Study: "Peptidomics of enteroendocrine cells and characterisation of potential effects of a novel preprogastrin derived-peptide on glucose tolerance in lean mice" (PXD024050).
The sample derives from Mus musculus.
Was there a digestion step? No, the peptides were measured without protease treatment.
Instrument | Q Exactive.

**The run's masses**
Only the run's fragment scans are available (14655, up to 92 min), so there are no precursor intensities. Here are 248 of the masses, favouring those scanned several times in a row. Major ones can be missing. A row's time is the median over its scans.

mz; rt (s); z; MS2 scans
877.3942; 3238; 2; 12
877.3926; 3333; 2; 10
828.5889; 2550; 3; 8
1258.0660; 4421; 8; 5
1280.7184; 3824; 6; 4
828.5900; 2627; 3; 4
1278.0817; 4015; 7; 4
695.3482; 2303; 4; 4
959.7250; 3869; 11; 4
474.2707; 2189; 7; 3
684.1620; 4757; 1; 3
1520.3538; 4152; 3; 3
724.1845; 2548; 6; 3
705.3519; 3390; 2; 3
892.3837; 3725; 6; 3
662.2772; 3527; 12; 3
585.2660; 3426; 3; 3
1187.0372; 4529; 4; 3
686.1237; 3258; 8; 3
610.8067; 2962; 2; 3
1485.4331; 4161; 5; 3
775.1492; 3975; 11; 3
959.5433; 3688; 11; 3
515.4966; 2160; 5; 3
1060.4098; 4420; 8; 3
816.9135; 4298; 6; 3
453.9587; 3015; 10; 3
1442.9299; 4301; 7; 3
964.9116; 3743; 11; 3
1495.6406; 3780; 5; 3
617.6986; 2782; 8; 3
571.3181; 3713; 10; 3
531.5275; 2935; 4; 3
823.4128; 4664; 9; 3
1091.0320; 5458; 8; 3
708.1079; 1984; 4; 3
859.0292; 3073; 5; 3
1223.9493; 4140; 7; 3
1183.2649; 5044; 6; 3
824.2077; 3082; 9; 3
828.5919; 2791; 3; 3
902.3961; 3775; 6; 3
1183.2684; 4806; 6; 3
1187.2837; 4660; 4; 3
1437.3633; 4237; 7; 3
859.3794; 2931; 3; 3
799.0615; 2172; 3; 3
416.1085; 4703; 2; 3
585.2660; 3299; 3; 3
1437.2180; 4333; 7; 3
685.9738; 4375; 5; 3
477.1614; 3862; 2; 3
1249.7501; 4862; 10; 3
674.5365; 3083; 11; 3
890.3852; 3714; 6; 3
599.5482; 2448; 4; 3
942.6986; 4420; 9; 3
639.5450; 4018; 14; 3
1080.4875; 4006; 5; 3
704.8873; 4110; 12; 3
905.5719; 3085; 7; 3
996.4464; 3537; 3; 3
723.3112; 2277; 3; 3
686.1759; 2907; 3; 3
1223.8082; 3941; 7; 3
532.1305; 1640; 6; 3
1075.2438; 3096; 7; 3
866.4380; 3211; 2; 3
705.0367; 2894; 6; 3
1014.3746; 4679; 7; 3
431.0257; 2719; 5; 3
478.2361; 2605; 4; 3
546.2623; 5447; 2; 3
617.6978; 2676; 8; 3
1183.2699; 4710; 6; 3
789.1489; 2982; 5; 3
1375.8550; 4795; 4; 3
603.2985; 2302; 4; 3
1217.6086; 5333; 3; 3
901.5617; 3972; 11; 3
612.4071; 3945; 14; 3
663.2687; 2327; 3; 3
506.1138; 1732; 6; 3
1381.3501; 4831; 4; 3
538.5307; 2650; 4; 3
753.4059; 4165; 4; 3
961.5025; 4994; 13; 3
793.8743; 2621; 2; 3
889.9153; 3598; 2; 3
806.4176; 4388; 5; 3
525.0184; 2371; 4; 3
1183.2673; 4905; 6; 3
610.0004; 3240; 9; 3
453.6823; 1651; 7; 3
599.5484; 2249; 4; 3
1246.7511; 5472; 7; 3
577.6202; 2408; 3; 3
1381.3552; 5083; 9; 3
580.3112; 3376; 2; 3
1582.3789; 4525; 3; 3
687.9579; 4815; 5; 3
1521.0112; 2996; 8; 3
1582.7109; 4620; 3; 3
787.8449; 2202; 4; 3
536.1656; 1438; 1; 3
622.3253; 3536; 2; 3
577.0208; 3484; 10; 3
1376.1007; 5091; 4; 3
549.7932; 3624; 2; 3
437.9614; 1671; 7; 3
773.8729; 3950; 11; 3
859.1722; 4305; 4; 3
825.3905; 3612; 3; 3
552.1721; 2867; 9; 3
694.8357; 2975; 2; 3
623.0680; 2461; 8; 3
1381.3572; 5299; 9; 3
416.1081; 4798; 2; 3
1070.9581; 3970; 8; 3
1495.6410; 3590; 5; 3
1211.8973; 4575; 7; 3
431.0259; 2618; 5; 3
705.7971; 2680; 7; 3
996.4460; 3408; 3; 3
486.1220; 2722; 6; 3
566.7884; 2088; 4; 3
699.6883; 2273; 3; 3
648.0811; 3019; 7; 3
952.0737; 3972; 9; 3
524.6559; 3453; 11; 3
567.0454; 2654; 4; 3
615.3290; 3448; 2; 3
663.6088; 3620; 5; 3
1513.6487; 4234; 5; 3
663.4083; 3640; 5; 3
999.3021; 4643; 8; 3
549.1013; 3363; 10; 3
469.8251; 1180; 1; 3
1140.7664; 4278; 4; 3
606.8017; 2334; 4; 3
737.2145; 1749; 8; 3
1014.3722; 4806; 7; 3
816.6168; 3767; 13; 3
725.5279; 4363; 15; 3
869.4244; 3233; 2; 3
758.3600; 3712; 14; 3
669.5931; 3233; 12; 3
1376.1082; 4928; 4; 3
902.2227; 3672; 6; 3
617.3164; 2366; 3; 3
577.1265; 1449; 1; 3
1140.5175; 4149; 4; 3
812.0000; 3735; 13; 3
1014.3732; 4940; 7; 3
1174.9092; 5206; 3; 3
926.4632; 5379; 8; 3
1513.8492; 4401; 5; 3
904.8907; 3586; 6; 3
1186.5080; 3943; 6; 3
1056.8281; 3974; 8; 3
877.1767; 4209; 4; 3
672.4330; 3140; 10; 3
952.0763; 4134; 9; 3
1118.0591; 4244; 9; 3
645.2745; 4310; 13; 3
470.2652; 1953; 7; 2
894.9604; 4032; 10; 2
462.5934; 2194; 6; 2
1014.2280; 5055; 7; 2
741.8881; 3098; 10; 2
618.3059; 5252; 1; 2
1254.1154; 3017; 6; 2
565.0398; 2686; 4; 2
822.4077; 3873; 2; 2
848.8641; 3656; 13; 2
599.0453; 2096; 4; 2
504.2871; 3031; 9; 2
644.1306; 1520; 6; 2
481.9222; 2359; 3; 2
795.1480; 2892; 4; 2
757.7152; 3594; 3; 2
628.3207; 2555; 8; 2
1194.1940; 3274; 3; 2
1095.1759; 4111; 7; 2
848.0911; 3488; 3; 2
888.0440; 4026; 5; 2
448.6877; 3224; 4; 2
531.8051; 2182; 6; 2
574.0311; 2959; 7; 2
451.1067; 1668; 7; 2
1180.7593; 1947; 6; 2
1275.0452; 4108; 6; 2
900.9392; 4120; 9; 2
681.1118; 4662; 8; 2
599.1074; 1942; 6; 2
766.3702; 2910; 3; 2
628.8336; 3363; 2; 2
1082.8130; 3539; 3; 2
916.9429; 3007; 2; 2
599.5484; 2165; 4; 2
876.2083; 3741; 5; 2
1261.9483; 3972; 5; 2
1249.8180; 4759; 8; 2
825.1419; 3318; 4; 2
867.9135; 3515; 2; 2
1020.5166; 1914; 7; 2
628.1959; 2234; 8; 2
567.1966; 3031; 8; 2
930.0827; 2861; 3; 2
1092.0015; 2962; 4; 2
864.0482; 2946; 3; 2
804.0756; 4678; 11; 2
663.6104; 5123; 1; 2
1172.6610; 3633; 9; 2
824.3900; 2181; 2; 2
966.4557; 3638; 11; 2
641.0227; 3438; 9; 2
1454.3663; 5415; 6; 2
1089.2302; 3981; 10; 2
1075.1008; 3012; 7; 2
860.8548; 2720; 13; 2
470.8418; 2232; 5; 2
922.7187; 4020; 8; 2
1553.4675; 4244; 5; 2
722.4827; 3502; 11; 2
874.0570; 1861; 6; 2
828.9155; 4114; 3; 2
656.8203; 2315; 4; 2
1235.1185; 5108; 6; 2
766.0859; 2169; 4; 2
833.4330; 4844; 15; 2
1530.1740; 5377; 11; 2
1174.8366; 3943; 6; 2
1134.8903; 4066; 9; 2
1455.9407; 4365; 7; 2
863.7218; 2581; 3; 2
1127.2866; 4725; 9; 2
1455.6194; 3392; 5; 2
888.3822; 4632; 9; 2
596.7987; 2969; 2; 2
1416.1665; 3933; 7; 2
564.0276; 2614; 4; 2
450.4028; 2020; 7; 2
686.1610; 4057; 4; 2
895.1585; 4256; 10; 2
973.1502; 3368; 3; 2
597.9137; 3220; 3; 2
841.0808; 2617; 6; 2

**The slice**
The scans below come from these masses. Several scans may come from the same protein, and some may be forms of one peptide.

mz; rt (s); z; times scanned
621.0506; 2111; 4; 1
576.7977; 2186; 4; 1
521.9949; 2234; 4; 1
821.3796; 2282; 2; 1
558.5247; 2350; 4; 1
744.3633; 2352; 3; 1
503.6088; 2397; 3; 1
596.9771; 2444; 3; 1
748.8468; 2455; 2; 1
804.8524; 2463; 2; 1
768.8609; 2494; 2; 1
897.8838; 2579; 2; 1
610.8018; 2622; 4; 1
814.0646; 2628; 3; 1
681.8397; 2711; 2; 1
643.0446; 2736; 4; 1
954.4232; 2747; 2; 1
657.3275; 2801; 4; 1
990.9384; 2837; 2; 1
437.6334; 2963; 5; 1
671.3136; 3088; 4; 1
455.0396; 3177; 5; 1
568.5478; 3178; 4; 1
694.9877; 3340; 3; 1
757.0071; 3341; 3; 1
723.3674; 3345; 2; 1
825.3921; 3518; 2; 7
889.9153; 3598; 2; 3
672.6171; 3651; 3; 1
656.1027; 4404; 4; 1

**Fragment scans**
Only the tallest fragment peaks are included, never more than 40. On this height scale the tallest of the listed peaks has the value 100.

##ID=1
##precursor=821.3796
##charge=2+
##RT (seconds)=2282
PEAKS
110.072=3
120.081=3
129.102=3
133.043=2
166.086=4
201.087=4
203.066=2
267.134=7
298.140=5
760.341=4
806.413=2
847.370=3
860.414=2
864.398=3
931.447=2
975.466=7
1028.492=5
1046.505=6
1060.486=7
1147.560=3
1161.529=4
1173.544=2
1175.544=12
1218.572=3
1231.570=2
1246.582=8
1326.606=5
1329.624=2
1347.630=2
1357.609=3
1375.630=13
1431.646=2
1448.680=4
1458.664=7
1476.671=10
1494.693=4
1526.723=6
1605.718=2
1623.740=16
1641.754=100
Best hit: DSIC(+57.02)QRSKAEAETF
P(correct): 99%
Ion assignments:
m/z 120.081: imm(F)
m/z 133.043: imm(C(cam))
m/z 166.086: y1
m/z 203.066: b2
m/z 267.134: y2
m/z 298.140: b3-H2O
m/z 760.341: b6
m/z 847.370: b7
m/z 975.466: b8
m/z 1028.492: b9-H2O
m/z 1046.505: b9
m/z 1175.544: b10
m/z 1246.582: b11
m/z 1326.606: y11
m/z 1347.630: a12
m/z 1357.609: b12-H2O
m/z 1375.630: b12
m/z 1448.680: a13
m/z 1458.664: b13-H2O
m/z 1476.671: b13
m/z 1526.723: y13
m/z 1641.754: prec

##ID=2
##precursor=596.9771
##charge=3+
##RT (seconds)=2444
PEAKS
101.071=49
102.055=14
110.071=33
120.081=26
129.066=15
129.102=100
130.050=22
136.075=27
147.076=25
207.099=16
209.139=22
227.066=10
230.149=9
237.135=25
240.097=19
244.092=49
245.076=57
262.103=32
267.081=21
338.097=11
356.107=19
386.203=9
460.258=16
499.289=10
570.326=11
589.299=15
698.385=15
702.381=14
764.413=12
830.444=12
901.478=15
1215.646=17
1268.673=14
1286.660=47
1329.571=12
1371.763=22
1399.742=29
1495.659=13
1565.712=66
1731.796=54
Best hit: MTKVELQAKADALQQD
P(correct): 99%
Ion assignments:
m/z 101.071: imm(Q)
m/z 102.055: imm(E)
m/z 244.092: y2-H2O
m/z 245.076: y2-NH3
m/z 262.103: y2
m/z 386.203: internal AKAD
m/z 460.258: b4
m/z 589.299: b5
m/z 702.381: b6
m/z 764.413: b14++
m/z 830.444: b7
m/z 901.478: b8
m/z 1215.646: b11
m/z 1268.673: b12-H2O
m/z 1286.660: b12
m/z 1371.763: a13
m/z 1399.742: b13

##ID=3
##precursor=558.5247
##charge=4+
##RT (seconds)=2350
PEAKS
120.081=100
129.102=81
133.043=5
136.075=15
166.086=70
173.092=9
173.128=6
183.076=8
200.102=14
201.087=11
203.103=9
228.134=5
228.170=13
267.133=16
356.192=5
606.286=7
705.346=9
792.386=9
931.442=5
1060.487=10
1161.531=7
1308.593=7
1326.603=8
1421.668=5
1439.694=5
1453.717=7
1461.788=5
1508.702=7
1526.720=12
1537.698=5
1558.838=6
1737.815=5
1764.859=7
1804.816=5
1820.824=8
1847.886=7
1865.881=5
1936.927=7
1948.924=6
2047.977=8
Against scan 1, the neutral mass is about 589.33 Da heavier. Shared peaks include scan 1's y1, y2, y11 and y13. Shifted by that mass: scan 1's b2 to 792.386 (b7 here), b10 to 1764.859 (b15 here).
Best hit: VKAQYDSIC(+57.02)QRSKAEAETF
P(correct): 90%
Ion assignments:
m/z 120.081: imm(F)
m/z 133.043: imm(C(cam))
m/z 136.075: imm(Y)
m/z 166.086: y1
m/z 173.092: internal AE-CO
m/z 183.076: internal AE-H2O
m/z 200.102: internal AQ
m/z 201.087: internal AE
m/z 228.170: b2
m/z 267.133: y2
m/z 705.346: b6
m/z 792.386: b7
m/z 1308.593: y11-H2O
m/z 1326.603: y11
m/z 1421.668: y12-H2O
m/z 1439.694: y12
m/z 1508.702: y13-H2O
m/z 1526.720: y13
m/z 1764.859: b15
m/z 1804.816: y15
m/z 2047.977: b18-H2O

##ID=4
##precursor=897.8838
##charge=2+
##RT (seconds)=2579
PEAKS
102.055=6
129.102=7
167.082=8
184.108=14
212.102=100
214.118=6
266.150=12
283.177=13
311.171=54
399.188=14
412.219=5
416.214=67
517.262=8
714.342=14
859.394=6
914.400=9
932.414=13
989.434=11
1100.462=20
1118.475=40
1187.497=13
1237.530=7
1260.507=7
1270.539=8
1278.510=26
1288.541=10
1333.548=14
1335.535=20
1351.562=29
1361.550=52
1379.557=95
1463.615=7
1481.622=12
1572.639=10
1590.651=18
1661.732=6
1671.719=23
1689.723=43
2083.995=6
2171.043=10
Best hit: EGEEIRMSGEC(+57.02)TPNVS
P(correct): 99%
Ion assignments:
m/z 102.055: a1
m/z 184.108: internal PN-CO
m/z 212.102: internal PN
m/z 214.118: internal NV
m/z 311.171: internal PNV
m/z 399.188: y4-NH3
m/z 412.219: internal TPNV
m/z 416.214: y4
m/z 517.262: y5
m/z 714.342: b6
m/z 914.400: b8-H2O
m/z 932.414: b8
m/z 989.434: b9
m/z 1100.462: b10-H2O
m/z 1118.475: b10
m/z 1237.530: y11
m/z 1260.507: b11-H2O
m/z 1278.510: b11
m/z 1351.562: a12
m/z 1361.550: b12-H2O
m/z 1379.557: b12
m/z 1572.639: b14-H2O
m/z 1590.651: b14
m/z 1661.732: a15
m/z 1671.719: b15-H2O
m/z 1689.723: b15

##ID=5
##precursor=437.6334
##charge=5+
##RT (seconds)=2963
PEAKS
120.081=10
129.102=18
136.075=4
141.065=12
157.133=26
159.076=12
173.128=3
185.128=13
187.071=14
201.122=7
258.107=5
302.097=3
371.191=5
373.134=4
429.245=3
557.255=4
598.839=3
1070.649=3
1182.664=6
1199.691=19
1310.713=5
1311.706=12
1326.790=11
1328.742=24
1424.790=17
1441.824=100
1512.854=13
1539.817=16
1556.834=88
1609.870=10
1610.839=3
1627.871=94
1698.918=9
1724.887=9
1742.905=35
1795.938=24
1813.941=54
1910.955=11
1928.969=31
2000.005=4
Best hit: ALADADADLEERLKNLRRD
P(correct): 99%
Ion assignments:
m/z 157.133: a2
m/z 159.076: internal AD-CO
m/z 185.128: b2
m/z 187.071: internal AD
m/z 258.107: internal ADA
m/z 302.097: internal DAD
m/z 371.191: b4
m/z 373.134: internal ADAD
m/z 557.255: b6
m/z 1070.649: y8
m/z 1182.664: y9-NH3
m/z 1199.691: y9
m/z 1310.713: y10-H2O
m/z 1311.706: y10-NH3
m/z 1328.742: y10
m/z 1424.790: y11-NH3
m/z 1441.824: y11
m/z 1539.817: y12-NH3
m/z 1556.834: y12
m/z 1609.870: y13-H2O
m/z 1610.839: y13-NH3
m/z 1627.871: y13
m/z 1724.887: y14-H2O
m/z 1742.905: y14
m/z 1795.938: y15-H2O
m/z 1813.941: y15
m/z 1910.955: y16-H2O
m/z 1928.969: y16
m/z 2000.005: y17

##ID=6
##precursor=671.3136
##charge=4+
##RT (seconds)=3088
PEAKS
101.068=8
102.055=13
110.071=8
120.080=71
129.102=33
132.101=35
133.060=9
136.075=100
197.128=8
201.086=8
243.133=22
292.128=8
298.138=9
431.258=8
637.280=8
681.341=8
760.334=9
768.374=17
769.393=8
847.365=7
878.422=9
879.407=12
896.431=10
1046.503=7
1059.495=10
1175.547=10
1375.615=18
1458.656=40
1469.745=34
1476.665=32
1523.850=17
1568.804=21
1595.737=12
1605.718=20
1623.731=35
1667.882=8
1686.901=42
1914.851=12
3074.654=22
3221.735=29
Compared with scan 1, this peptide measures about 1040.48 Da heavier. The peaks in common include that scan's b6, b7, b9, b10, b12 and b13.
Best hit: DSIC(+57.02)QRSKAEAETFYQSKYEEL
P(correct): 99%
Ion assignments:
m/z 102.055: imm(E)
m/z 120.080: imm(F)
m/z 132.101: y1
m/z 136.075: imm(Y)
m/z 201.086: internal AE
m/z 243.133: y2-H2O
m/z 292.128: internal YQ
m/z 298.138: b3-H2O
m/z 681.341: y5
m/z 760.334: b6
m/z 768.374: y6
m/z 847.365: b7
m/z 878.422: y7-H2O
m/z 879.407: y7-NH3
m/z 896.431: y7
m/z 1046.503: b9
m/z 1059.495: y8
m/z 1175.547: b10
m/z 1375.615: b12
m/z 1458.656: b13-H2O
m/z 1476.665: b13
m/z 1595.737: a14
m/z 1605.718: b14-H2O
m/z 1623.731: b14
m/z 1914.851: b16

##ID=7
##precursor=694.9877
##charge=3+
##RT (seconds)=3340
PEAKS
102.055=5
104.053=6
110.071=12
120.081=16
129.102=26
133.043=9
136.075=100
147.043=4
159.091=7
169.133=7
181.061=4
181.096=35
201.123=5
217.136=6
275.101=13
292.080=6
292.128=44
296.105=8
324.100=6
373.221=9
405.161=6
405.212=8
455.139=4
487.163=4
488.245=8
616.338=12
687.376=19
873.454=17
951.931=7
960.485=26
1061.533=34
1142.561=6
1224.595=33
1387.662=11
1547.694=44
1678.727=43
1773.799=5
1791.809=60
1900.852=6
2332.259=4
Best hit: YQLMC(+57.02)YYTSWAKDRPT
P(correct): 99%
Ion assignments:
m/z 102.055: y1-H2O
m/z 104.053: imm(M)
m/z 133.043: imm(C(cam))
m/z 136.075: imm(Y)
m/z 159.091: imm(W)
m/z 275.101: b2-NH3
m/z 292.080: internal MC(+57.02)
m/z 292.128: b2
m/z 296.105: internal C(+57.02)Y-CO
m/z 324.100: internal C(+57.02)Y
m/z 373.221: y3
m/z 405.161: internal LMC(+57.02)
m/z 405.212: b3
m/z 455.139: internal MC(+57.02)Y
m/z 487.163: internal C(+57.02)YY
m/z 488.245: y4
m/z 616.338: y5
m/z 687.376: y6
m/z 873.454: y7
m/z 951.931: y15-NH3++
m/z 960.485: y8
m/z 1061.533: y9
m/z 1224.595: y10
m/z 1387.662: y11
m/z 1547.694: y12
m/z 1678.727: y13
m/z 1773.799: y14-H2O
m/z 1791.809: y14

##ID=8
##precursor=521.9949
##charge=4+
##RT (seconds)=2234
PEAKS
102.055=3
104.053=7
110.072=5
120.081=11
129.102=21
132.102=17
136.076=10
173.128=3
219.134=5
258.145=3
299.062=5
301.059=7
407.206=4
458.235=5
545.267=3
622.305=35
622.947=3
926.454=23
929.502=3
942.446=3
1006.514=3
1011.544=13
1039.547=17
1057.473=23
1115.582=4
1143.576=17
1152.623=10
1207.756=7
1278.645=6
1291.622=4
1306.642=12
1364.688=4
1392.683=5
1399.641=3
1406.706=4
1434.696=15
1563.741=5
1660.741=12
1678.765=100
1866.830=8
Best hit: NRVHDVREHYQEDMGSL
P(correct): 99%
Ion assignments:
m/z 102.055: imm(E)
m/z 104.053: imm(M)
m/z 110.072: imm(H)
m/z 132.102: y1
m/z 136.076: imm(Y)
m/z 219.134: y2
m/z 258.145: y3-H2O
m/z 622.305: b5
m/z 622.947: b15+++
m/z 1006.514: b8
m/z 1115.582: a9
m/z 1143.576: b9
m/z 1278.645: a10
m/z 1306.642: b10
m/z 1406.706: a11
m/z 1434.696: b11
m/z 1563.741: b12
m/z 1678.765: b13
m/z 1866.830: b15

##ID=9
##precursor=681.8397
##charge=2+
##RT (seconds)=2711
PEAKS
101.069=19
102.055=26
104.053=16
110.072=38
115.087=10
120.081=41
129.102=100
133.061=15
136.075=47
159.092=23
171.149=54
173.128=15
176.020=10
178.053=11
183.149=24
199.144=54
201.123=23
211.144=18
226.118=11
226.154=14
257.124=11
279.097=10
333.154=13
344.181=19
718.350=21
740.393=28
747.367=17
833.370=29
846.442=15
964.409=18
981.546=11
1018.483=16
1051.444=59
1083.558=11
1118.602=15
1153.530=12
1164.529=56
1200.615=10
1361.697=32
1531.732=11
Best hit: VVLSMDNNRSLD
P(correct): 90%
Ion assignments:
m/z 104.053: imm(M)
m/z 171.149: a2
m/z 199.144: b2
m/z 718.350: y6
m/z 833.370: y7
m/z 964.409: y8
m/z 1051.444: y9
m/z 1164.529: y10

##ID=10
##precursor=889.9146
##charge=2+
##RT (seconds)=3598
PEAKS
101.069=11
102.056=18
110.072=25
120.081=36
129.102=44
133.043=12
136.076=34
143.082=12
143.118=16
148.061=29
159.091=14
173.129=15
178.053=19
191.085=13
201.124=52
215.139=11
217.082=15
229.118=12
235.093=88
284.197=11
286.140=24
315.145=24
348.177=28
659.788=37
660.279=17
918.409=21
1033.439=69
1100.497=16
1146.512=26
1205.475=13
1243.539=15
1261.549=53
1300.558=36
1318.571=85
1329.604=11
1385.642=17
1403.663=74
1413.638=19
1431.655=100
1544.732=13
Best hit: SMDNNRSLDLDGIISE
P(correct): 99%
Ion assignments:
m/z 102.056: imm(E)
m/z 148.061: y1
m/z 173.129: internal SL-CO
m/z 191.085: a2
m/z 201.124: internal SL
m/z 217.082: y2-H2O
m/z 229.118: internal LD
m/z 235.093: y2
m/z 284.197: internal GII
m/z 286.140: internal LDG
m/z 348.177: y3
m/z 659.788: b12++
m/z 918.409: b8
m/z 1033.439: b9
m/z 1146.512: b10
m/z 1243.539: b11-H2O
m/z 1261.549: b11
m/z 1300.558: b12-H2O
m/z 1318.571: b12
m/z 1403.663: a13
m/z 1413.638: b13-H2O
m/z 1431.655: b13
m/z 1544.732: b14

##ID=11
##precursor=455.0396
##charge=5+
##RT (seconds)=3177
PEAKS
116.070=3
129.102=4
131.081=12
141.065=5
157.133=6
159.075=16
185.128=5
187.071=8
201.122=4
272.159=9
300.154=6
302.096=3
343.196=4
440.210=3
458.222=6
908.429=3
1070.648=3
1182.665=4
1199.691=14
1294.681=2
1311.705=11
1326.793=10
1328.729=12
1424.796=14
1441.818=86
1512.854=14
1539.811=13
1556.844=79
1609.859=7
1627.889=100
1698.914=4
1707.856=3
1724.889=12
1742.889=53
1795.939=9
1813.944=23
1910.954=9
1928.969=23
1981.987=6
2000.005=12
Relative to scan 5, this peptide measures about 87.03 Da heavier. Shared peaks include that scan's y9, y10, y11, y12, y13, y15, y16 and y17. Shifted by that mass: scan 5's b2 to 272.159 (b3 here), b4 to 458.222 (b5 here).
Best hit: SALADADADLEERLKNLRRD
P(correct): 99%
Ion assignments:
m/z 131.081: a2
m/z 141.065: b2-H2O
m/z 157.133: internal AL-CO
m/z 159.075: b2
m/z 185.128: internal AL
m/z 187.071: internal AD
m/z 272.159: b3
m/z 300.154: internal LAD
m/z 302.096: internal DAD
m/z 343.196: b4
m/z 440.210: b5-H2O
m/z 458.222: b5
m/z 1070.648: y8
m/z 1182.665: y9-NH3
m/z 1199.691: y9
m/z 1311.705: y10-NH3
m/z 1328.729: y10
m/z 1424.796: y11-NH3
m/z 1441.818: y11
m/z 1539.811: y12-NH3
m/z 1556.844: y12
m/z 1609.859: y13-H2O
m/z 1627.889: y13
m/z 1724.889: y14-H2O
m/z 1795.939: y15-H2O
m/z 1813.944: y15
m/z 1910.954: y16-H2O
m/z 1928.969: y16
m/z 1981.987: y17-H2O
m/z 2000.005: y17

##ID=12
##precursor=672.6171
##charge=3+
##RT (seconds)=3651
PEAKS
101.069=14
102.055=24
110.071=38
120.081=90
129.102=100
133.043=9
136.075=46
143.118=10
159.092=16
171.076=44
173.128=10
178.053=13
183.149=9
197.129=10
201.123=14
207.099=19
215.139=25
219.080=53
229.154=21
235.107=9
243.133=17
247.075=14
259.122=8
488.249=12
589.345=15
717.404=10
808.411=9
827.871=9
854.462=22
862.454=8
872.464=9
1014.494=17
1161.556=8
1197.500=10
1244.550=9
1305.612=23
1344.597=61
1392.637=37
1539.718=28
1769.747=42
Best hit: DMDDFSGSFC(+57.02)HQGRFPL
P(correct): 99%
Ion assignments:
m/z 110.071: imm(H)
m/z 120.081: imm(F)
m/z 133.043: imm(C(cam))
m/z 219.080: a2
m/z 229.154: y2
m/z 235.107: internal FS
m/z 247.075: b2
m/z 589.345: y5
m/z 717.404: y6
m/z 827.871: y14++
m/z 854.462: y7
m/z 1014.494: y8
m/z 1161.556: y9
m/z 1305.612: y11
m/z 1392.637: y12
m/z 1539.718: y13

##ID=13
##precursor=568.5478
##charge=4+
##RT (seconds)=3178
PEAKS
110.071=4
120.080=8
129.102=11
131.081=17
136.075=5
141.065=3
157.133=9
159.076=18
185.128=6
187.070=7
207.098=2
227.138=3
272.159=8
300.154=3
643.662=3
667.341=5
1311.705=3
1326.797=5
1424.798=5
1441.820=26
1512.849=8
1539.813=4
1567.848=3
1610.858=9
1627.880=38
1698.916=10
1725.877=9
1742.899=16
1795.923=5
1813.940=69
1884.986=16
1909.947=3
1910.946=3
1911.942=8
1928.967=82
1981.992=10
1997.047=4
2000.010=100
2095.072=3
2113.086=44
Same neutral mass as scan 11, in a different charge state and at about the same time. Shared peaks include that scan's b2, b3, y11, y13, y15, y16 and y17.
Best hit: SALADADADLEERLKNLRRD
P(correct): 90%
Ion assignments:
m/z 131.081: a2
m/z 141.065: b2-H2O
m/z 157.133: internal AL-CO
m/z 159.076: b2
m/z 185.128: internal AL
m/z 187.070: internal AD
m/z 272.159: b3
m/z 300.154: internal LAD
m/z 643.662: y16+++
m/z 667.341: y17+++
m/z 1311.705: y10-NH3
m/z 1424.798: y11-NH3
m/z 1441.820: y11
m/z 1539.813: y12-NH3
m/z 1610.858: y13-NH3
m/z 1627.880: y13
m/z 1725.877: y14-NH3
m/z 1742.899: y14
m/z 1795.923: y15-H2O
m/z 1813.940: y15
m/z 1910.946: y16-H2O
m/z 1911.942: y16-NH3
m/z 1928.967: y16
m/z 2000.010: y17
m/z 2095.072: y18-H2O
m/z 2113.086: y18

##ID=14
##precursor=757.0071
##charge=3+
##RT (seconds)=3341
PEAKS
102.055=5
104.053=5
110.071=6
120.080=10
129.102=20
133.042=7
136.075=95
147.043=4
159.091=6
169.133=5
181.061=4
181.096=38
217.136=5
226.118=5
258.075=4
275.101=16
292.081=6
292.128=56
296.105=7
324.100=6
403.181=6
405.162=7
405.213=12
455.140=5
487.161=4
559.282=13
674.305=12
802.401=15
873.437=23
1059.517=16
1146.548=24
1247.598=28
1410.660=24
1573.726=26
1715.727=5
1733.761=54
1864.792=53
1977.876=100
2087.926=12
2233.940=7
Compared with scan 7, this peptide measures about 186.06 Da heavier. The peaks in common include scan 7's b2 and b3. Moved by the same mass: that scan's y3 to 559.282 (y5 here), y4 to 674.305 (y6 here), y5 to 802.401 (y7 here), y6 to 873.437 (y8 here), y7 to 1059.517 (y9 here).
Best hit: YQLMC(+57.02)YYTSWAKDRPTEG
P(correct): 99%
Ion assignments:
m/z 102.055: imm(E)
m/z 104.053: imm(M)
m/z 133.042: imm(C(cam))
m/z 136.075: imm(Y)
m/z 159.091: imm(W)
m/z 275.101: b2-NH3
m/z 292.128: b2
m/z 296.105: internal C(+57.02)Y-CO
m/z 324.100: internal C(+57.02)Y
m/z 403.181: y4
m/z 405.162: internal LMC(+57.02)
m/z 405.213: b3
m/z 455.140: internal MC(+57.02)Y
m/z 487.161: internal C(+57.02)YY
m/z 559.282: y5
m/z 674.305: y6
m/z 802.401: y7
m/z 873.437: y8
m/z 1059.517: y9
m/z 1146.548: y10
m/z 1247.598: y11
m/z 1410.660: y12
m/z 1573.726: y13
m/z 1715.727: y14-H2O
m/z 1733.761: y14
m/z 1864.792: y15
m/z 1977.876: y16
m/z 2087.926: y17-H2O

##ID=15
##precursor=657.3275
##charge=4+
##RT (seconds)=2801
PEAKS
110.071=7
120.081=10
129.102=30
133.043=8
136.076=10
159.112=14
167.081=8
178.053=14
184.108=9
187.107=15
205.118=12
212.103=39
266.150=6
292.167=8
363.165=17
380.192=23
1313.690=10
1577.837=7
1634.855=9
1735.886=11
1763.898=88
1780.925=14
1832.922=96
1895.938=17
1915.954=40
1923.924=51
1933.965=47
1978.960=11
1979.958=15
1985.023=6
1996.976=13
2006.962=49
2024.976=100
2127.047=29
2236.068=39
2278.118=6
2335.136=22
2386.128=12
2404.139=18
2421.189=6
Best hit: YKKLLEGEEIRMSGEC(+57.02)TPNVSVS
P(correct): 90%
Ion assignments:
m/z 133.043: imm(C(cam))
m/z 136.076: imm(Y)
m/z 184.108: internal PN-CO
m/z 187.107: y2-H2O
m/z 205.118: y2
m/z 212.103: internal PN
m/z 292.167: b2
m/z 1577.837: b13
m/z 1634.855: b14
m/z 1763.898: b15
m/z 1895.938: a16
m/z 1923.924: b16
m/z 1996.976: a17
m/z 2006.962: b17-H2O
m/z 2024.976: b17
m/z 2236.068: b19
m/z 2335.136: b20
m/z 2404.139: b21-H2O

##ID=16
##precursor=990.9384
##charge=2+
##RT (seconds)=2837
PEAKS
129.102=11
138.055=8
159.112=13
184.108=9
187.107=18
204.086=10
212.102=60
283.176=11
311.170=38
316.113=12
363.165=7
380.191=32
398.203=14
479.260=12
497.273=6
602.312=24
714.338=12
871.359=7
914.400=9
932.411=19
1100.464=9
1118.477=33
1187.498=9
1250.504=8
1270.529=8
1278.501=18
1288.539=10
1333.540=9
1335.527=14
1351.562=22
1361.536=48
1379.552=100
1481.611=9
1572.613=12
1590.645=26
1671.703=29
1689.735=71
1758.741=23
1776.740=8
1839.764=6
Compared with scan 4, this peptide measures about 186.11 Da heavier. Shared peaks include that scan's b6, b8, b10, b11, b12 and b14. Shifted by that mass: that scan's y4 to 602.312 (y6 here).
Best hit: EGEEIRMSGEC(+57.02)TPNVSVS
P(correct): 99%
Ion assignments:
m/z 184.108: internal PN-CO
m/z 187.107: y2-H2O
m/z 212.102: internal PN
m/z 311.170: internal PNV
m/z 316.113: b3
m/z 398.203: internal PNVS
m/z 497.273: internal PNVSV
m/z 602.312: y6
m/z 714.338: b6
m/z 914.400: b8-H2O
m/z 932.411: b8
m/z 1100.464: b10-H2O
m/z 1118.477: b10
m/z 1250.504: y12-NH3
m/z 1278.501: b11
m/z 1351.562: a12
m/z 1361.536: b12-H2O
m/z 1379.552: b12
m/z 1590.645: b14
m/z 1671.703: b15-H2O
m/z 1758.741: b16-H2O
m/z 1776.740: b16

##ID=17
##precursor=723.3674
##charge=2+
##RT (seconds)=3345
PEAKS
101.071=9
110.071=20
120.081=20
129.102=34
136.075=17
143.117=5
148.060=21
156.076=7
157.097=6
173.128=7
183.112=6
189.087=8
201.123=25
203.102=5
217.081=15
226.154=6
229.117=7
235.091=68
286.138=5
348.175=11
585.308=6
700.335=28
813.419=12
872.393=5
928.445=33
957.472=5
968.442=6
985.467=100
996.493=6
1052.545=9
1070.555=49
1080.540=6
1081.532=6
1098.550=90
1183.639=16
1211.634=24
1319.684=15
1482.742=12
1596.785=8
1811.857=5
Compared with scan 10, the neutral mass is about 333.09 Da lighter. Shared peaks include scan 10's y1, y2 and y3. Moved by the same mass: scan 10's b8 to 585.308 (b5 here), b9 to 700.335 (b6 here), b10 to 813.419 (b7 here), b11 to 928.445 (b8 here), b12 to 985.467 (b9 here).
Best hit: NNRSLDLDGIISE
P(correct): 99%
Ion assignments:
m/z 148.060: y1
m/z 173.128: internal SL-CO
m/z 183.112: internal SL-H2O
m/z 201.123: internal SL
m/z 217.081: y2-H2O
m/z 229.117: internal LD
m/z 235.091: y2
m/z 286.138: internal LDG
m/z 348.175: y3
m/z 585.308: b5
m/z 700.335: b6
m/z 813.419: b7
m/z 928.445: b8
m/z 957.472: a9
m/z 968.442: b9-NH3
m/z 985.467: b9
m/z 1070.555: a10
m/z 1080.540: b10-H2O
m/z 1081.532: b10-NH3
m/z 1098.550: b10
m/z 1183.639: a11
m/z 1211.634: b11

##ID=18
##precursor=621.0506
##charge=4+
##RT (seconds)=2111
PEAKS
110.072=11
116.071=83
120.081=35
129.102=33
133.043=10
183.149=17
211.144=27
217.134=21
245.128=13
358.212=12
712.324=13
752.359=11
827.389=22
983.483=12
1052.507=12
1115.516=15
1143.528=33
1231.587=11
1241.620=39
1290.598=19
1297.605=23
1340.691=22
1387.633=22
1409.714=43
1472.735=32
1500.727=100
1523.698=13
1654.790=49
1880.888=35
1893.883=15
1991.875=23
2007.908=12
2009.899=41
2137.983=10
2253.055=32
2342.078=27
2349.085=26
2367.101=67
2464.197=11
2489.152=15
Best hit: LPFPGKEQRSAEC(+57.02)PGPEKENNP
P(correct): 90%
Ion assignments:
m/z 116.071: y1
m/z 120.081: imm(F)
m/z 133.043: imm(C(cam))
m/z 183.149: a2
m/z 211.144: b2
m/z 217.134: internal PF-CO
m/z 245.128: internal PF
m/z 358.212: b3
m/z 712.324: y6-H2O
m/z 827.389: y7
m/z 1340.691: b12
m/z 1472.735: a13
m/z 1500.727: b13
m/z 1654.790: b15
m/z 1880.888: b17
m/z 2009.899: y18-NH3
m/z 2253.055: y20-H2O
m/z 2349.085: b21-NH3

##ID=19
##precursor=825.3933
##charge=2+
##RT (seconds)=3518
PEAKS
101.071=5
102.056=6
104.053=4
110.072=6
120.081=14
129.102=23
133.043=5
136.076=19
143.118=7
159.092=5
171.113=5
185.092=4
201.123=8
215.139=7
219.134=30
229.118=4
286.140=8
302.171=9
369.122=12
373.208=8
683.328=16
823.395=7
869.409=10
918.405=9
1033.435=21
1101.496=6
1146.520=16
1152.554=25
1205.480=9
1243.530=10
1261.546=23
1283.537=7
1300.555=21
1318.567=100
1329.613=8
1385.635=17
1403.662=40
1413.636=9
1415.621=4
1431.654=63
Compared with scan 10, the neutral mass is about 129.04 Da lighter. Recurring here: scan 10's b8, b9, b10, b11, b12 and b13. Shifted by that mass: scan 10's y3 to 219.134 (y2 here).
Best hit: SMDNNRSLDLDGIIS
P(correct): 90%
Ion assignments:
m/z 104.053: imm(M)
m/z 143.118: internal GI-CO
m/z 171.113: internal GI
m/z 201.123: y2-H2O
m/z 219.134: y2
m/z 229.118: internal LD
m/z 286.140: internal LDG
m/z 918.405: b8
m/z 1033.435: b9
m/z 1146.520: b10
m/z 1243.530: b11-H2O
m/z 1261.546: b11
m/z 1300.555: b12-H2O
m/z 1318.567: b12
m/z 1403.662: a13
m/z 1413.636: b13-H2O
m/z 1431.654: b13

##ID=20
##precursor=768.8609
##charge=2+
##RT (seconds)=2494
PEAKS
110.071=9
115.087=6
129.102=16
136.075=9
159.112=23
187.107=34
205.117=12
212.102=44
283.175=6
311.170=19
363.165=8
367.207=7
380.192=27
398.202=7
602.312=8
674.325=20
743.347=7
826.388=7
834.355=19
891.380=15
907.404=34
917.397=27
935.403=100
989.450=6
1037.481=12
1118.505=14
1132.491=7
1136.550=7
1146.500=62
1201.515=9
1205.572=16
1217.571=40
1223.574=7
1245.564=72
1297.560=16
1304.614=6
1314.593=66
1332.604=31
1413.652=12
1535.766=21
Relative to scan 16, this peptide measures about 444.15 Da lighter. Recurring here: scan 16's y6. Moved by the same mass: that scan's b10 to 674.325 (b6 here), b11 to 834.355 (b7 here), b12 to 935.403 (b8 here), b14 to 1146.500 (b10 here), b16 to 1332.604 (b12 here).
Best hit: IRMSGEC(+57.02)TPNVSVS
P(correct): 90%
Ion assignments:
m/z 187.107: y2-H2O
m/z 205.117: y2
m/z 212.102: internal PN
m/z 311.170: internal PNV
m/z 398.202: internal PNVS
m/z 602.312: y6
m/z 674.325: b6
m/z 834.355: b7
m/z 907.404: a8
m/z 917.397: b8-H2O
m/z 935.403: b8
m/z 1118.505: a10
m/z 1146.500: b10
m/z 1217.571: a11
m/z 1245.564: b11
m/z 1314.593: b12-H2O
m/z 1332.604: b12
m/z 1413.652: b13-H2O

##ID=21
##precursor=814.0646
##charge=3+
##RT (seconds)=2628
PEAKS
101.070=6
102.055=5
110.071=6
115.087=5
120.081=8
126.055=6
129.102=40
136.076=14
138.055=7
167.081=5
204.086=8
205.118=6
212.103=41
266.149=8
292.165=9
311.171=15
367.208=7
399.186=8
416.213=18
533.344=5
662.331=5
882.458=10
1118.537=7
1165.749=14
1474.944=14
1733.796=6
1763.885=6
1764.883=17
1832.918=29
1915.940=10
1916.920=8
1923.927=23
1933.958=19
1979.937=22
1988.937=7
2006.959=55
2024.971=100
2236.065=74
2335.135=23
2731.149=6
Relative to scan 15, this peptide measures about 186.11 Da lighter. The peaks in common include that scan's b2, b15, b16, b17, b19, b20 and y2.
Best hit: YKKLLEGEEIRMSGEC(+57.02)TPNVS
P(correct): 90%
Ion assignments:
m/z 102.055: imm(E)
m/z 136.076: imm(Y)
m/z 205.118: y2
m/z 212.103: internal PN
m/z 292.165: b2
m/z 311.171: internal PNV
m/z 399.186: y4-NH3
m/z 416.213: y4
m/z 533.344: b4
m/z 882.458: b15++
m/z 1118.537: b19++
m/z 1763.885: b15
m/z 1923.927: b16
m/z 2006.959: b17-H2O
m/z 2024.971: b17
m/z 2236.065: b19
m/z 2335.135: b20

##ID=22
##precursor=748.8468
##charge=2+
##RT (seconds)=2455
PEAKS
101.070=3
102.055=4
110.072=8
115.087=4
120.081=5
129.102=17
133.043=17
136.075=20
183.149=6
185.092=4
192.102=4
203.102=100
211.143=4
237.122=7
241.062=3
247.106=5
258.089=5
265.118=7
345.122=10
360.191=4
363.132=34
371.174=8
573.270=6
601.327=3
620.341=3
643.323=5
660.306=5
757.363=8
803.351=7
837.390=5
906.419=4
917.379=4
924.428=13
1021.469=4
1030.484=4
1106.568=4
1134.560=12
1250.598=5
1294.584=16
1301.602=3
Best hit: YTLNKGC(+57.02)SPIC(+57.02)PS
P(correct): 99%
Ion assignments:
m/z 133.043: imm(C(cam))
m/z 136.075: imm(Y)
m/z 183.149: internal PI-CO
m/z 185.092: y2-H2O
m/z 203.102: y2
m/z 211.143: internal PI
m/z 237.122: a2
m/z 247.106: b2-H2O
m/z 258.089: internal C(+57.02)P
m/z 265.118: b2
m/z 345.122: y3-H2O
m/z 360.191: b3-H2O
m/z 363.132: y3
m/z 371.174: internal PIC(+57.02)
m/z 573.270: y5
m/z 620.341: b5
m/z 660.306: y6
m/z 837.390: b7
m/z 906.419: b8-H2O
m/z 924.428: b8
m/z 1021.469: b9
m/z 1106.568: a10
m/z 1134.560: b10
m/z 1294.584: b11

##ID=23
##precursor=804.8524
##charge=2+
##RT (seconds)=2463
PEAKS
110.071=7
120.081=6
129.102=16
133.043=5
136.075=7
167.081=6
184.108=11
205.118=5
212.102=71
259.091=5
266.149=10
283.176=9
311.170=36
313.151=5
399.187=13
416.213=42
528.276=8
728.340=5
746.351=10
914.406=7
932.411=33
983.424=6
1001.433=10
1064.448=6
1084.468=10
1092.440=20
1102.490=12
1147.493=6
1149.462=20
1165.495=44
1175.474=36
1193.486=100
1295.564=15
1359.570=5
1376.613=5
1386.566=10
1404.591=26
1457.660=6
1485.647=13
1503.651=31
Against scan 4, the neutral mass is about 186.06 Da lighter. The peaks in common include scan 4's y4. Moved by the same mass: scan 4's b6 to 528.276 (b4 here), b8 to 746.351 (b6 here), b10 to 932.411 (b8 here), b11 to 1092.440 (b9 here), b12 to 1193.486 (b10 here).
Best hit: EEIRMSGEC(+57.02)TPNVS
P(correct): 99%
Ion assignments:
m/z 133.043: imm(C(cam))
m/z 184.108: internal PN-CO
m/z 205.118: y2
m/z 212.102: internal PN
m/z 259.091: b2
m/z 311.170: internal PNV
m/z 313.151: internal TPN
m/z 399.187: y4-NH3
m/z 416.213: y4
m/z 528.276: b4
m/z 728.340: b6-H2O
m/z 746.351: b6
m/z 914.406: b8-H2O
m/z 932.411: b8
m/z 1064.448: a9
m/z 1092.440: b9
m/z 1165.495: a10
m/z 1175.474: b10-H2O
m/z 1193.486: b10
m/z 1386.566: b12-H2O
m/z 1404.591: b12
m/z 1485.647: b13-H2O
m/z 1503.651: b13

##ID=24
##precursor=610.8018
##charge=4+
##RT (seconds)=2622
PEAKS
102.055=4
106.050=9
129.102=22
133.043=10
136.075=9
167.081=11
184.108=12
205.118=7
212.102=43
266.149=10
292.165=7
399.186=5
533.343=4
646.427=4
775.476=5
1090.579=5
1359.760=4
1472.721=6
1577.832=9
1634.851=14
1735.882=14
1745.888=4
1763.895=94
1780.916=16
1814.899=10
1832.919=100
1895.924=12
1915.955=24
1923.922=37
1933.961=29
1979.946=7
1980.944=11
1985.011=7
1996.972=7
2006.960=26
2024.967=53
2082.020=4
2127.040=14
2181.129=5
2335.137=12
The same neutral mass as scan 21, at another charge and at about the same time. Recurring here: that scan's b2, b4, b15, b16, b17, b20 and y2.
Best hit: YKKLLEGEEIRMSGEC(+57.02)TPNVS
P(correct): 99%
Ion assignments:
m/z 102.055: imm(E)
m/z 106.050: y1
m/z 133.043: imm(C(cam))
m/z 136.075: imm(Y)
m/z 184.108: internal PN-CO
m/z 205.118: y2
m/z 212.102: internal PN
m/z 292.165: b2
m/z 399.186: y4-NH3
m/z 533.343: b4
m/z 646.427: b5
m/z 775.476: b6
m/z 1090.579: b9
m/z 1359.760: b11
m/z 1577.832: b13
m/z 1634.851: b14
m/z 1745.888: b15-H2O
m/z 1763.895: b15
m/z 1895.924: a16
m/z 1923.922: b16
m/z 1996.972: a17
m/z 2006.960: b17-H2O
m/z 2024.967: b17
m/z 2335.137: b20

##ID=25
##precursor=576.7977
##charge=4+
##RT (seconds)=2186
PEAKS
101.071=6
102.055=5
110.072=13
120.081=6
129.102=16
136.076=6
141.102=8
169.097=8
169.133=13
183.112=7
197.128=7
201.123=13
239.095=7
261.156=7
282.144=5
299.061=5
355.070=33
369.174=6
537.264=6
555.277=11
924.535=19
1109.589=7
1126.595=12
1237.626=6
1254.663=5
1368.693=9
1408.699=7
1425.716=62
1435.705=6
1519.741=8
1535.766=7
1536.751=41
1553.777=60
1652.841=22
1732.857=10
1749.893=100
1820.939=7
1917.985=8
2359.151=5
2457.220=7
Best hit: EVASPAPVQGNQSDIHELRRT
P(correct): 99%
Ion assignments:
m/z 101.071: imm(Q)
m/z 102.055: a1
m/z 110.072: imm(H)
m/z 141.102: internal PA-CO
m/z 169.097: internal PA
m/z 169.133: internal PV-CO
m/z 197.128: internal PV
m/z 201.123: a2
m/z 282.144: b3-H2O
m/z 369.174: b4-H2O
m/z 537.264: b6-H2O
m/z 555.277: b6
m/z 924.535: y7
m/z 1126.595: y9
m/z 1237.626: y10-NH3
m/z 1254.663: y10
m/z 1368.693: y11
m/z 1408.699: y12-NH3
m/z 1425.716: y12
m/z 1535.766: y13-H2O
m/z 1536.751: y13-NH3
m/z 1553.777: y13
m/z 1652.841: y14
m/z 1732.857: y15-NH3
m/z 1749.893: y15
m/z 1820.939: y16
m/z 1917.985: y17

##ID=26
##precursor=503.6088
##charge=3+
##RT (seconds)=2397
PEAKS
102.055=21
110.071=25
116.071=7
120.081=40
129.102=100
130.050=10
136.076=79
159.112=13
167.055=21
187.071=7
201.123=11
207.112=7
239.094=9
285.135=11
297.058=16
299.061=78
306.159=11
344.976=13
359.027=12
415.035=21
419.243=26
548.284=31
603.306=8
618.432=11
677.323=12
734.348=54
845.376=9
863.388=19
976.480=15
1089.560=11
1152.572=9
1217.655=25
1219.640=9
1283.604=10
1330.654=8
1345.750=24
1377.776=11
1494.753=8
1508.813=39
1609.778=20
Best hit: YKKLLEGEEIRM
P(correct): 99%
Ion assignments:
m/z 102.055: imm(E)
m/z 136.076: imm(Y)
m/z 306.159: y2
m/z 419.243: y3
m/z 548.284: y4
m/z 677.323: y5
m/z 734.348: y6
m/z 845.376: y7-H2O
m/z 863.388: y7
m/z 976.480: y8
m/z 1089.560: y9
m/z 1217.655: y10
m/z 1345.750: y11
m/z 1508.813: prec

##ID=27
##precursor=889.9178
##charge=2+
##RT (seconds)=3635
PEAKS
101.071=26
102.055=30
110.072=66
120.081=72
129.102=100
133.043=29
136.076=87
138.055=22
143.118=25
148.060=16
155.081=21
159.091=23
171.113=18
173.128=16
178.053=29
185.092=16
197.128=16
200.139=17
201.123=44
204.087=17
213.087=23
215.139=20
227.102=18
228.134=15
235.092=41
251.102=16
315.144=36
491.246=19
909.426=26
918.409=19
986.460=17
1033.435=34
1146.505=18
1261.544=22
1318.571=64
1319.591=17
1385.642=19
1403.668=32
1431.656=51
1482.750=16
The same precursor as scan 10. The peaks in common include that scan's b8, b9, b11, b12, b13, y1 and y2.
Best hit: SMDNNRSLDLDGIISE
P(correct): 99%
Ion assignments:
m/z 102.055: imm(E)
m/z 148.060: y1
m/z 235.092: y2
m/z 918.409: b8
m/z 1033.435: b9
m/z 1261.544: b11
m/z 1318.571: b12
m/z 1431.656: b13

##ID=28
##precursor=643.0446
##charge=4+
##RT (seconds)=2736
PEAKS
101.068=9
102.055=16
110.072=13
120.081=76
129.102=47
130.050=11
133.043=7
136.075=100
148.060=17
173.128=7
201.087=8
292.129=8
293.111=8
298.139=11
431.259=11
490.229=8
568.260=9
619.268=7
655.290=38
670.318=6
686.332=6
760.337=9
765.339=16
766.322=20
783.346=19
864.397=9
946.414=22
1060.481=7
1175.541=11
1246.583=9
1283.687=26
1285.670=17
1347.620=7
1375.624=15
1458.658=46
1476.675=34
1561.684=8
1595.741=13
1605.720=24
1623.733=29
Relative to scan 6, the neutral mass is about 113.08 Da lighter. Recurring here: that scan's b6, b10, b12, b13 and b14. Shifted by that mass: scan 6's y5 to 568.260 (y4 here), y6 to 655.290 (y5 here), y7 to 783.346 (y6 here), y8 to 946.414 (y7 here).
Best hit: DSIC(+57.02)QRSKAEAETFYQSKYEE
P(correct): 99%
Ion assignments:
m/z 102.055: imm(E)
m/z 120.081: imm(F)
m/z 130.050: y1-H2O
m/z 133.043: imm(C(cam))
m/z 136.075: imm(Y)
m/z 148.060: y1
m/z 201.087: internal AE
m/z 292.129: internal YQ
m/z 293.111: internal YE
m/z 298.139: b3-H2O
m/z 568.260: y4
m/z 655.290: y5
m/z 760.337: b6
m/z 765.339: y6-H2O
m/z 766.322: y6-NH3
m/z 783.346: y6
m/z 946.414: y7
m/z 1175.541: b10
m/z 1246.583: b11
m/z 1347.620: a12
m/z 1375.624: b12
m/z 1458.658: b13-H2O
m/z 1476.675: b13
m/z 1595.741: a14
m/z 1605.720: b14-H2O
m/z 1623.733: b14

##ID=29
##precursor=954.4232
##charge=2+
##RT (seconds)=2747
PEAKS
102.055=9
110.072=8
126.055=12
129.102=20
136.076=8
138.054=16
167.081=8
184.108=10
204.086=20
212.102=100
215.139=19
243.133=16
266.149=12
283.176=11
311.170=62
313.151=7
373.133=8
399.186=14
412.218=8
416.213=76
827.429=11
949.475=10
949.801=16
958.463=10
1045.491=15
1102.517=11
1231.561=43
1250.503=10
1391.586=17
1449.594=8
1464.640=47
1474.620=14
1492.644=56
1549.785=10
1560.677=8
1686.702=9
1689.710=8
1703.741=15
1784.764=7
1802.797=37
Relative to scan 4, the neutral mass is about 113.08 Da heavier. The peaks in common include scan 4's y4. Shifted by that mass: that scan's b6 to 827.429 (b7 here), b8 to 1045.491 (b9 here), b9 to 1102.517 (b10 here), b10 to 1231.561 (b11 here), b11 to 1391.586 (b12 here).
Best hit: LEGEEIRMSGEC(+57.02)TPNVS
P(correct): 99%
Ion assignments:
m/z 102.055: imm(E)
m/z 184.108: internal PN-CO
m/z 212.102: internal PN
m/z 215.139: a2
m/z 243.133: b2
m/z 311.170: internal PNV
m/z 313.151: internal TPN
m/z 399.186: y4-NH3
m/z 412.218: internal TPNV
m/z 416.213: y4
m/z 827.429: b7
m/z 958.463: b8
m/z 1045.491: b9
m/z 1102.517: b10
m/z 1231.561: b11
m/z 1391.586: b12
m/z 1464.640: a13
m/z 1474.620: b13-H2O
m/z 1492.644: b13
m/z 1686.702: b15-NH3
m/z 1703.741: b15
m/z 1802.797: b16

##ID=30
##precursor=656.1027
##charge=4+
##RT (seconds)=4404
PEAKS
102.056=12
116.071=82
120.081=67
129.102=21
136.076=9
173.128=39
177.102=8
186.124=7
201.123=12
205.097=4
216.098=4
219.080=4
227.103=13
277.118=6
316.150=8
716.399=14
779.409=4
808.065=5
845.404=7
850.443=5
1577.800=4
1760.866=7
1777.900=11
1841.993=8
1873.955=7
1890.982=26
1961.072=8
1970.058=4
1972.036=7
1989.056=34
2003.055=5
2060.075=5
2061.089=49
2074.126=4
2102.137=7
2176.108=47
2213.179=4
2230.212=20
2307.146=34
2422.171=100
Best hit: GKISEQSDAKLKEIVTNFLAGFEP
P(correct): 90%
Ion assignments:
m/z 102.056: imm(E)
m/z 116.071: y1
m/z 120.081: imm(F)
m/z 186.124: b2
m/z 227.103: y2-H2O
m/z 845.404: b8
m/z 1841.993: b17
m/z 1961.072: y18-H2O
m/z 1972.036: b18-NH3
m/z 1989.056: b18
m/z 2102.137: b19
m/z 2213.179: b21-NH3
m/z 2230.212: b21

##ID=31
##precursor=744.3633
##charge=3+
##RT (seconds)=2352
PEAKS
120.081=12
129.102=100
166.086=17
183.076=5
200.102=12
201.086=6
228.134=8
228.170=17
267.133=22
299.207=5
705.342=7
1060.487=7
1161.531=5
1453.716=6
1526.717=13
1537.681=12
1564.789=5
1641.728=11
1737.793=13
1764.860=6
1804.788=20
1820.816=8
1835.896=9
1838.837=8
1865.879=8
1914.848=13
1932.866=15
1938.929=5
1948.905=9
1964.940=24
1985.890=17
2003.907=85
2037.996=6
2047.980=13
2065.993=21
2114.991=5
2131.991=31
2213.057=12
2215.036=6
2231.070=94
The same neutral mass as scan 3, at another charge and at about the same time. Shared peaks include that scan's b2, b15, y1, y2 and y13.
Best hit: VKAQYDSIC(+57.02)QRSKAEAETF
P(correct): 99%
Ion assignments:
m/z 120.081: imm(F)
m/z 166.086: y1
m/z 183.076: internal AE-H2O
m/z 200.102: internal AQ
m/z 201.086: internal AE
m/z 228.170: b2
m/z 267.133: y2
m/z 299.207: b3
m/z 1526.717: y13
m/z 1564.789: b13
m/z 1764.860: b15
m/z 1835.896: b16
m/z 1914.848: y16-H2O
m/z 1932.866: y16
m/z 1964.940: b17
m/z 1985.890: y17-H2O
m/z 2003.907: y17
m/z 2037.996: a18
m/z 2047.980: b18-H2O
m/z 2065.993: b18
m/z 2114.991: y18-NH3
m/z 2131.991: y18
m/z 2231.070: prec

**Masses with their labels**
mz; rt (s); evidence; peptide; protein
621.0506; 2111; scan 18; LPFPGKEQRSAEC(+57.02)PGPEKENNP; Fetub
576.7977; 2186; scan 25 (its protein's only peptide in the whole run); EVASPAPVQGNQSDIHELRRT; Krt23 (or a close relative) (rests on one peptide)
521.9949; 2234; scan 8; NRVHDVREHYQEDMGSL; Fetub
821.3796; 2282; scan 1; DSIC(+57.02)QRSKAEAETF; Krt1 (or a close relative)
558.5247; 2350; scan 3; VKAQYDSIC(+57.02)QRSKAEAETF; Krt1 (or a close relative)
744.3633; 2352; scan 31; VKAQYDSIC(+57.02)QRSKAEAETF; Krt1 (or a close relative)
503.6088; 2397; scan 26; YKKLLEGEEIRM; Krt1 (or a close relative)
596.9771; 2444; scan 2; MTKVELQAKADALQQD; Krt1 (or a close relative)
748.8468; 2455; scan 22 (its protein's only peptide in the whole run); YTLNKGC(+57.02)SPIC(+57.02)PS; Ly6e (rests on one peptide)
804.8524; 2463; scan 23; EEIRMSGEC(+57.02)TPNVS; Krt1 (or a close relative)
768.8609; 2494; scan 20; IRMSGEC(+57.02)TPNVSVS; Krt1 (or a close relative)
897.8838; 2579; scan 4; EGEEIRMSGEC(+57.02)TPNVS; Krt1 (or a close relative)
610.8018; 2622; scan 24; YKKLLEGEEIRMSGEC(+57.02)TPNVS; Krt1 (or a close relative)
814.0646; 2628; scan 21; YKKLLEGEEIRMSGEC(+57.02)TPNVS; Krt1 (or a close relative)
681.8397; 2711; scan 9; VVLSMDNNRSLD; Krt1 (or a close relative)
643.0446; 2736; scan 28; DSIC(+57.02)QRSKAEAETFYQSKYEE; Krt1 (or a close relative)
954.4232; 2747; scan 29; LEGEEIRMSGEC(+57.02)TPNVS; Krt1 (or a close relative)
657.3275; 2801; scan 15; YKKLLEGEEIRMSGEC(+57.02)TPNVSVS; Krt1 (or a close relative)
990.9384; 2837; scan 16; EGEEIRMSGEC(+57.02)TPNVSVS; Krt1 (or a close relative)
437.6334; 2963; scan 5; ALADADADLEERLKNLRRD; Chmp2a
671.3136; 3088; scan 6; DSIC(+57.02)QRSKAEAETFYQSKYEEL; Krt1 (or a close relative)
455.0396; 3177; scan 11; SALADADADLEERLKNLRRD; Chmp2a
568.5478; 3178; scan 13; SALADADADLEERLKNLRRD; Chmp2a
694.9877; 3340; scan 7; YQLMC(+57.02)YYTSWAKDRPT; Chil4
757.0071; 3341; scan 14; YQLMC(+57.02)YYTSWAKDRPTEG; Chil4
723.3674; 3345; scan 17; NNRSLDLDGIISE; Krt1 (or a close relative)
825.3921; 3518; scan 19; SMDNNRSLDLDGIIS; Krt1 (or a close relative)
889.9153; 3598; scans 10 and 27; SMDNNRSLDLDGIISE; Krt1 (or a close relative)
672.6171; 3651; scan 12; DMDDFSGSFC(+57.02)HQGRFPL; Chil4
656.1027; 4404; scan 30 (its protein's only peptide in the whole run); GKISEQSDAKLKEIVTNFLAGFEP; Atp5f1a (rests on one peptide)

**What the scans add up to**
- Scans 1, 2, 3, 4, 6, 9, 10, 15, 16, 17, 19, 20, 21, 23, 24, 26, 27, 28, 29 and 31: 17 peptides of Keratin, type II cytoskeletal 1 (Krt1, P04104). These scans cover residues 304-319, 343-388 and 490-512 of its 637 residues. 1 of the peptides could also come from a close relative.
- Scans 5, 11 and 13: 2 peptides of Charged multivesicular body protein 2a (Chmp2a, Q9DB34). These scans cover residues 203-222 of its 222 residues.
- Scans 7, 12 and 14: 3 peptides of Chitinase-like protein 4 (Chil4, Q91Z98). These scans cover residues 22-39 and 363-379 of its 402 residues.
- Scans 8 and 18: 2 peptides of Fetuin-B (Fetub, Q9QXC1). These scans cover residues 68-84 and 362-383 of its 388 residues.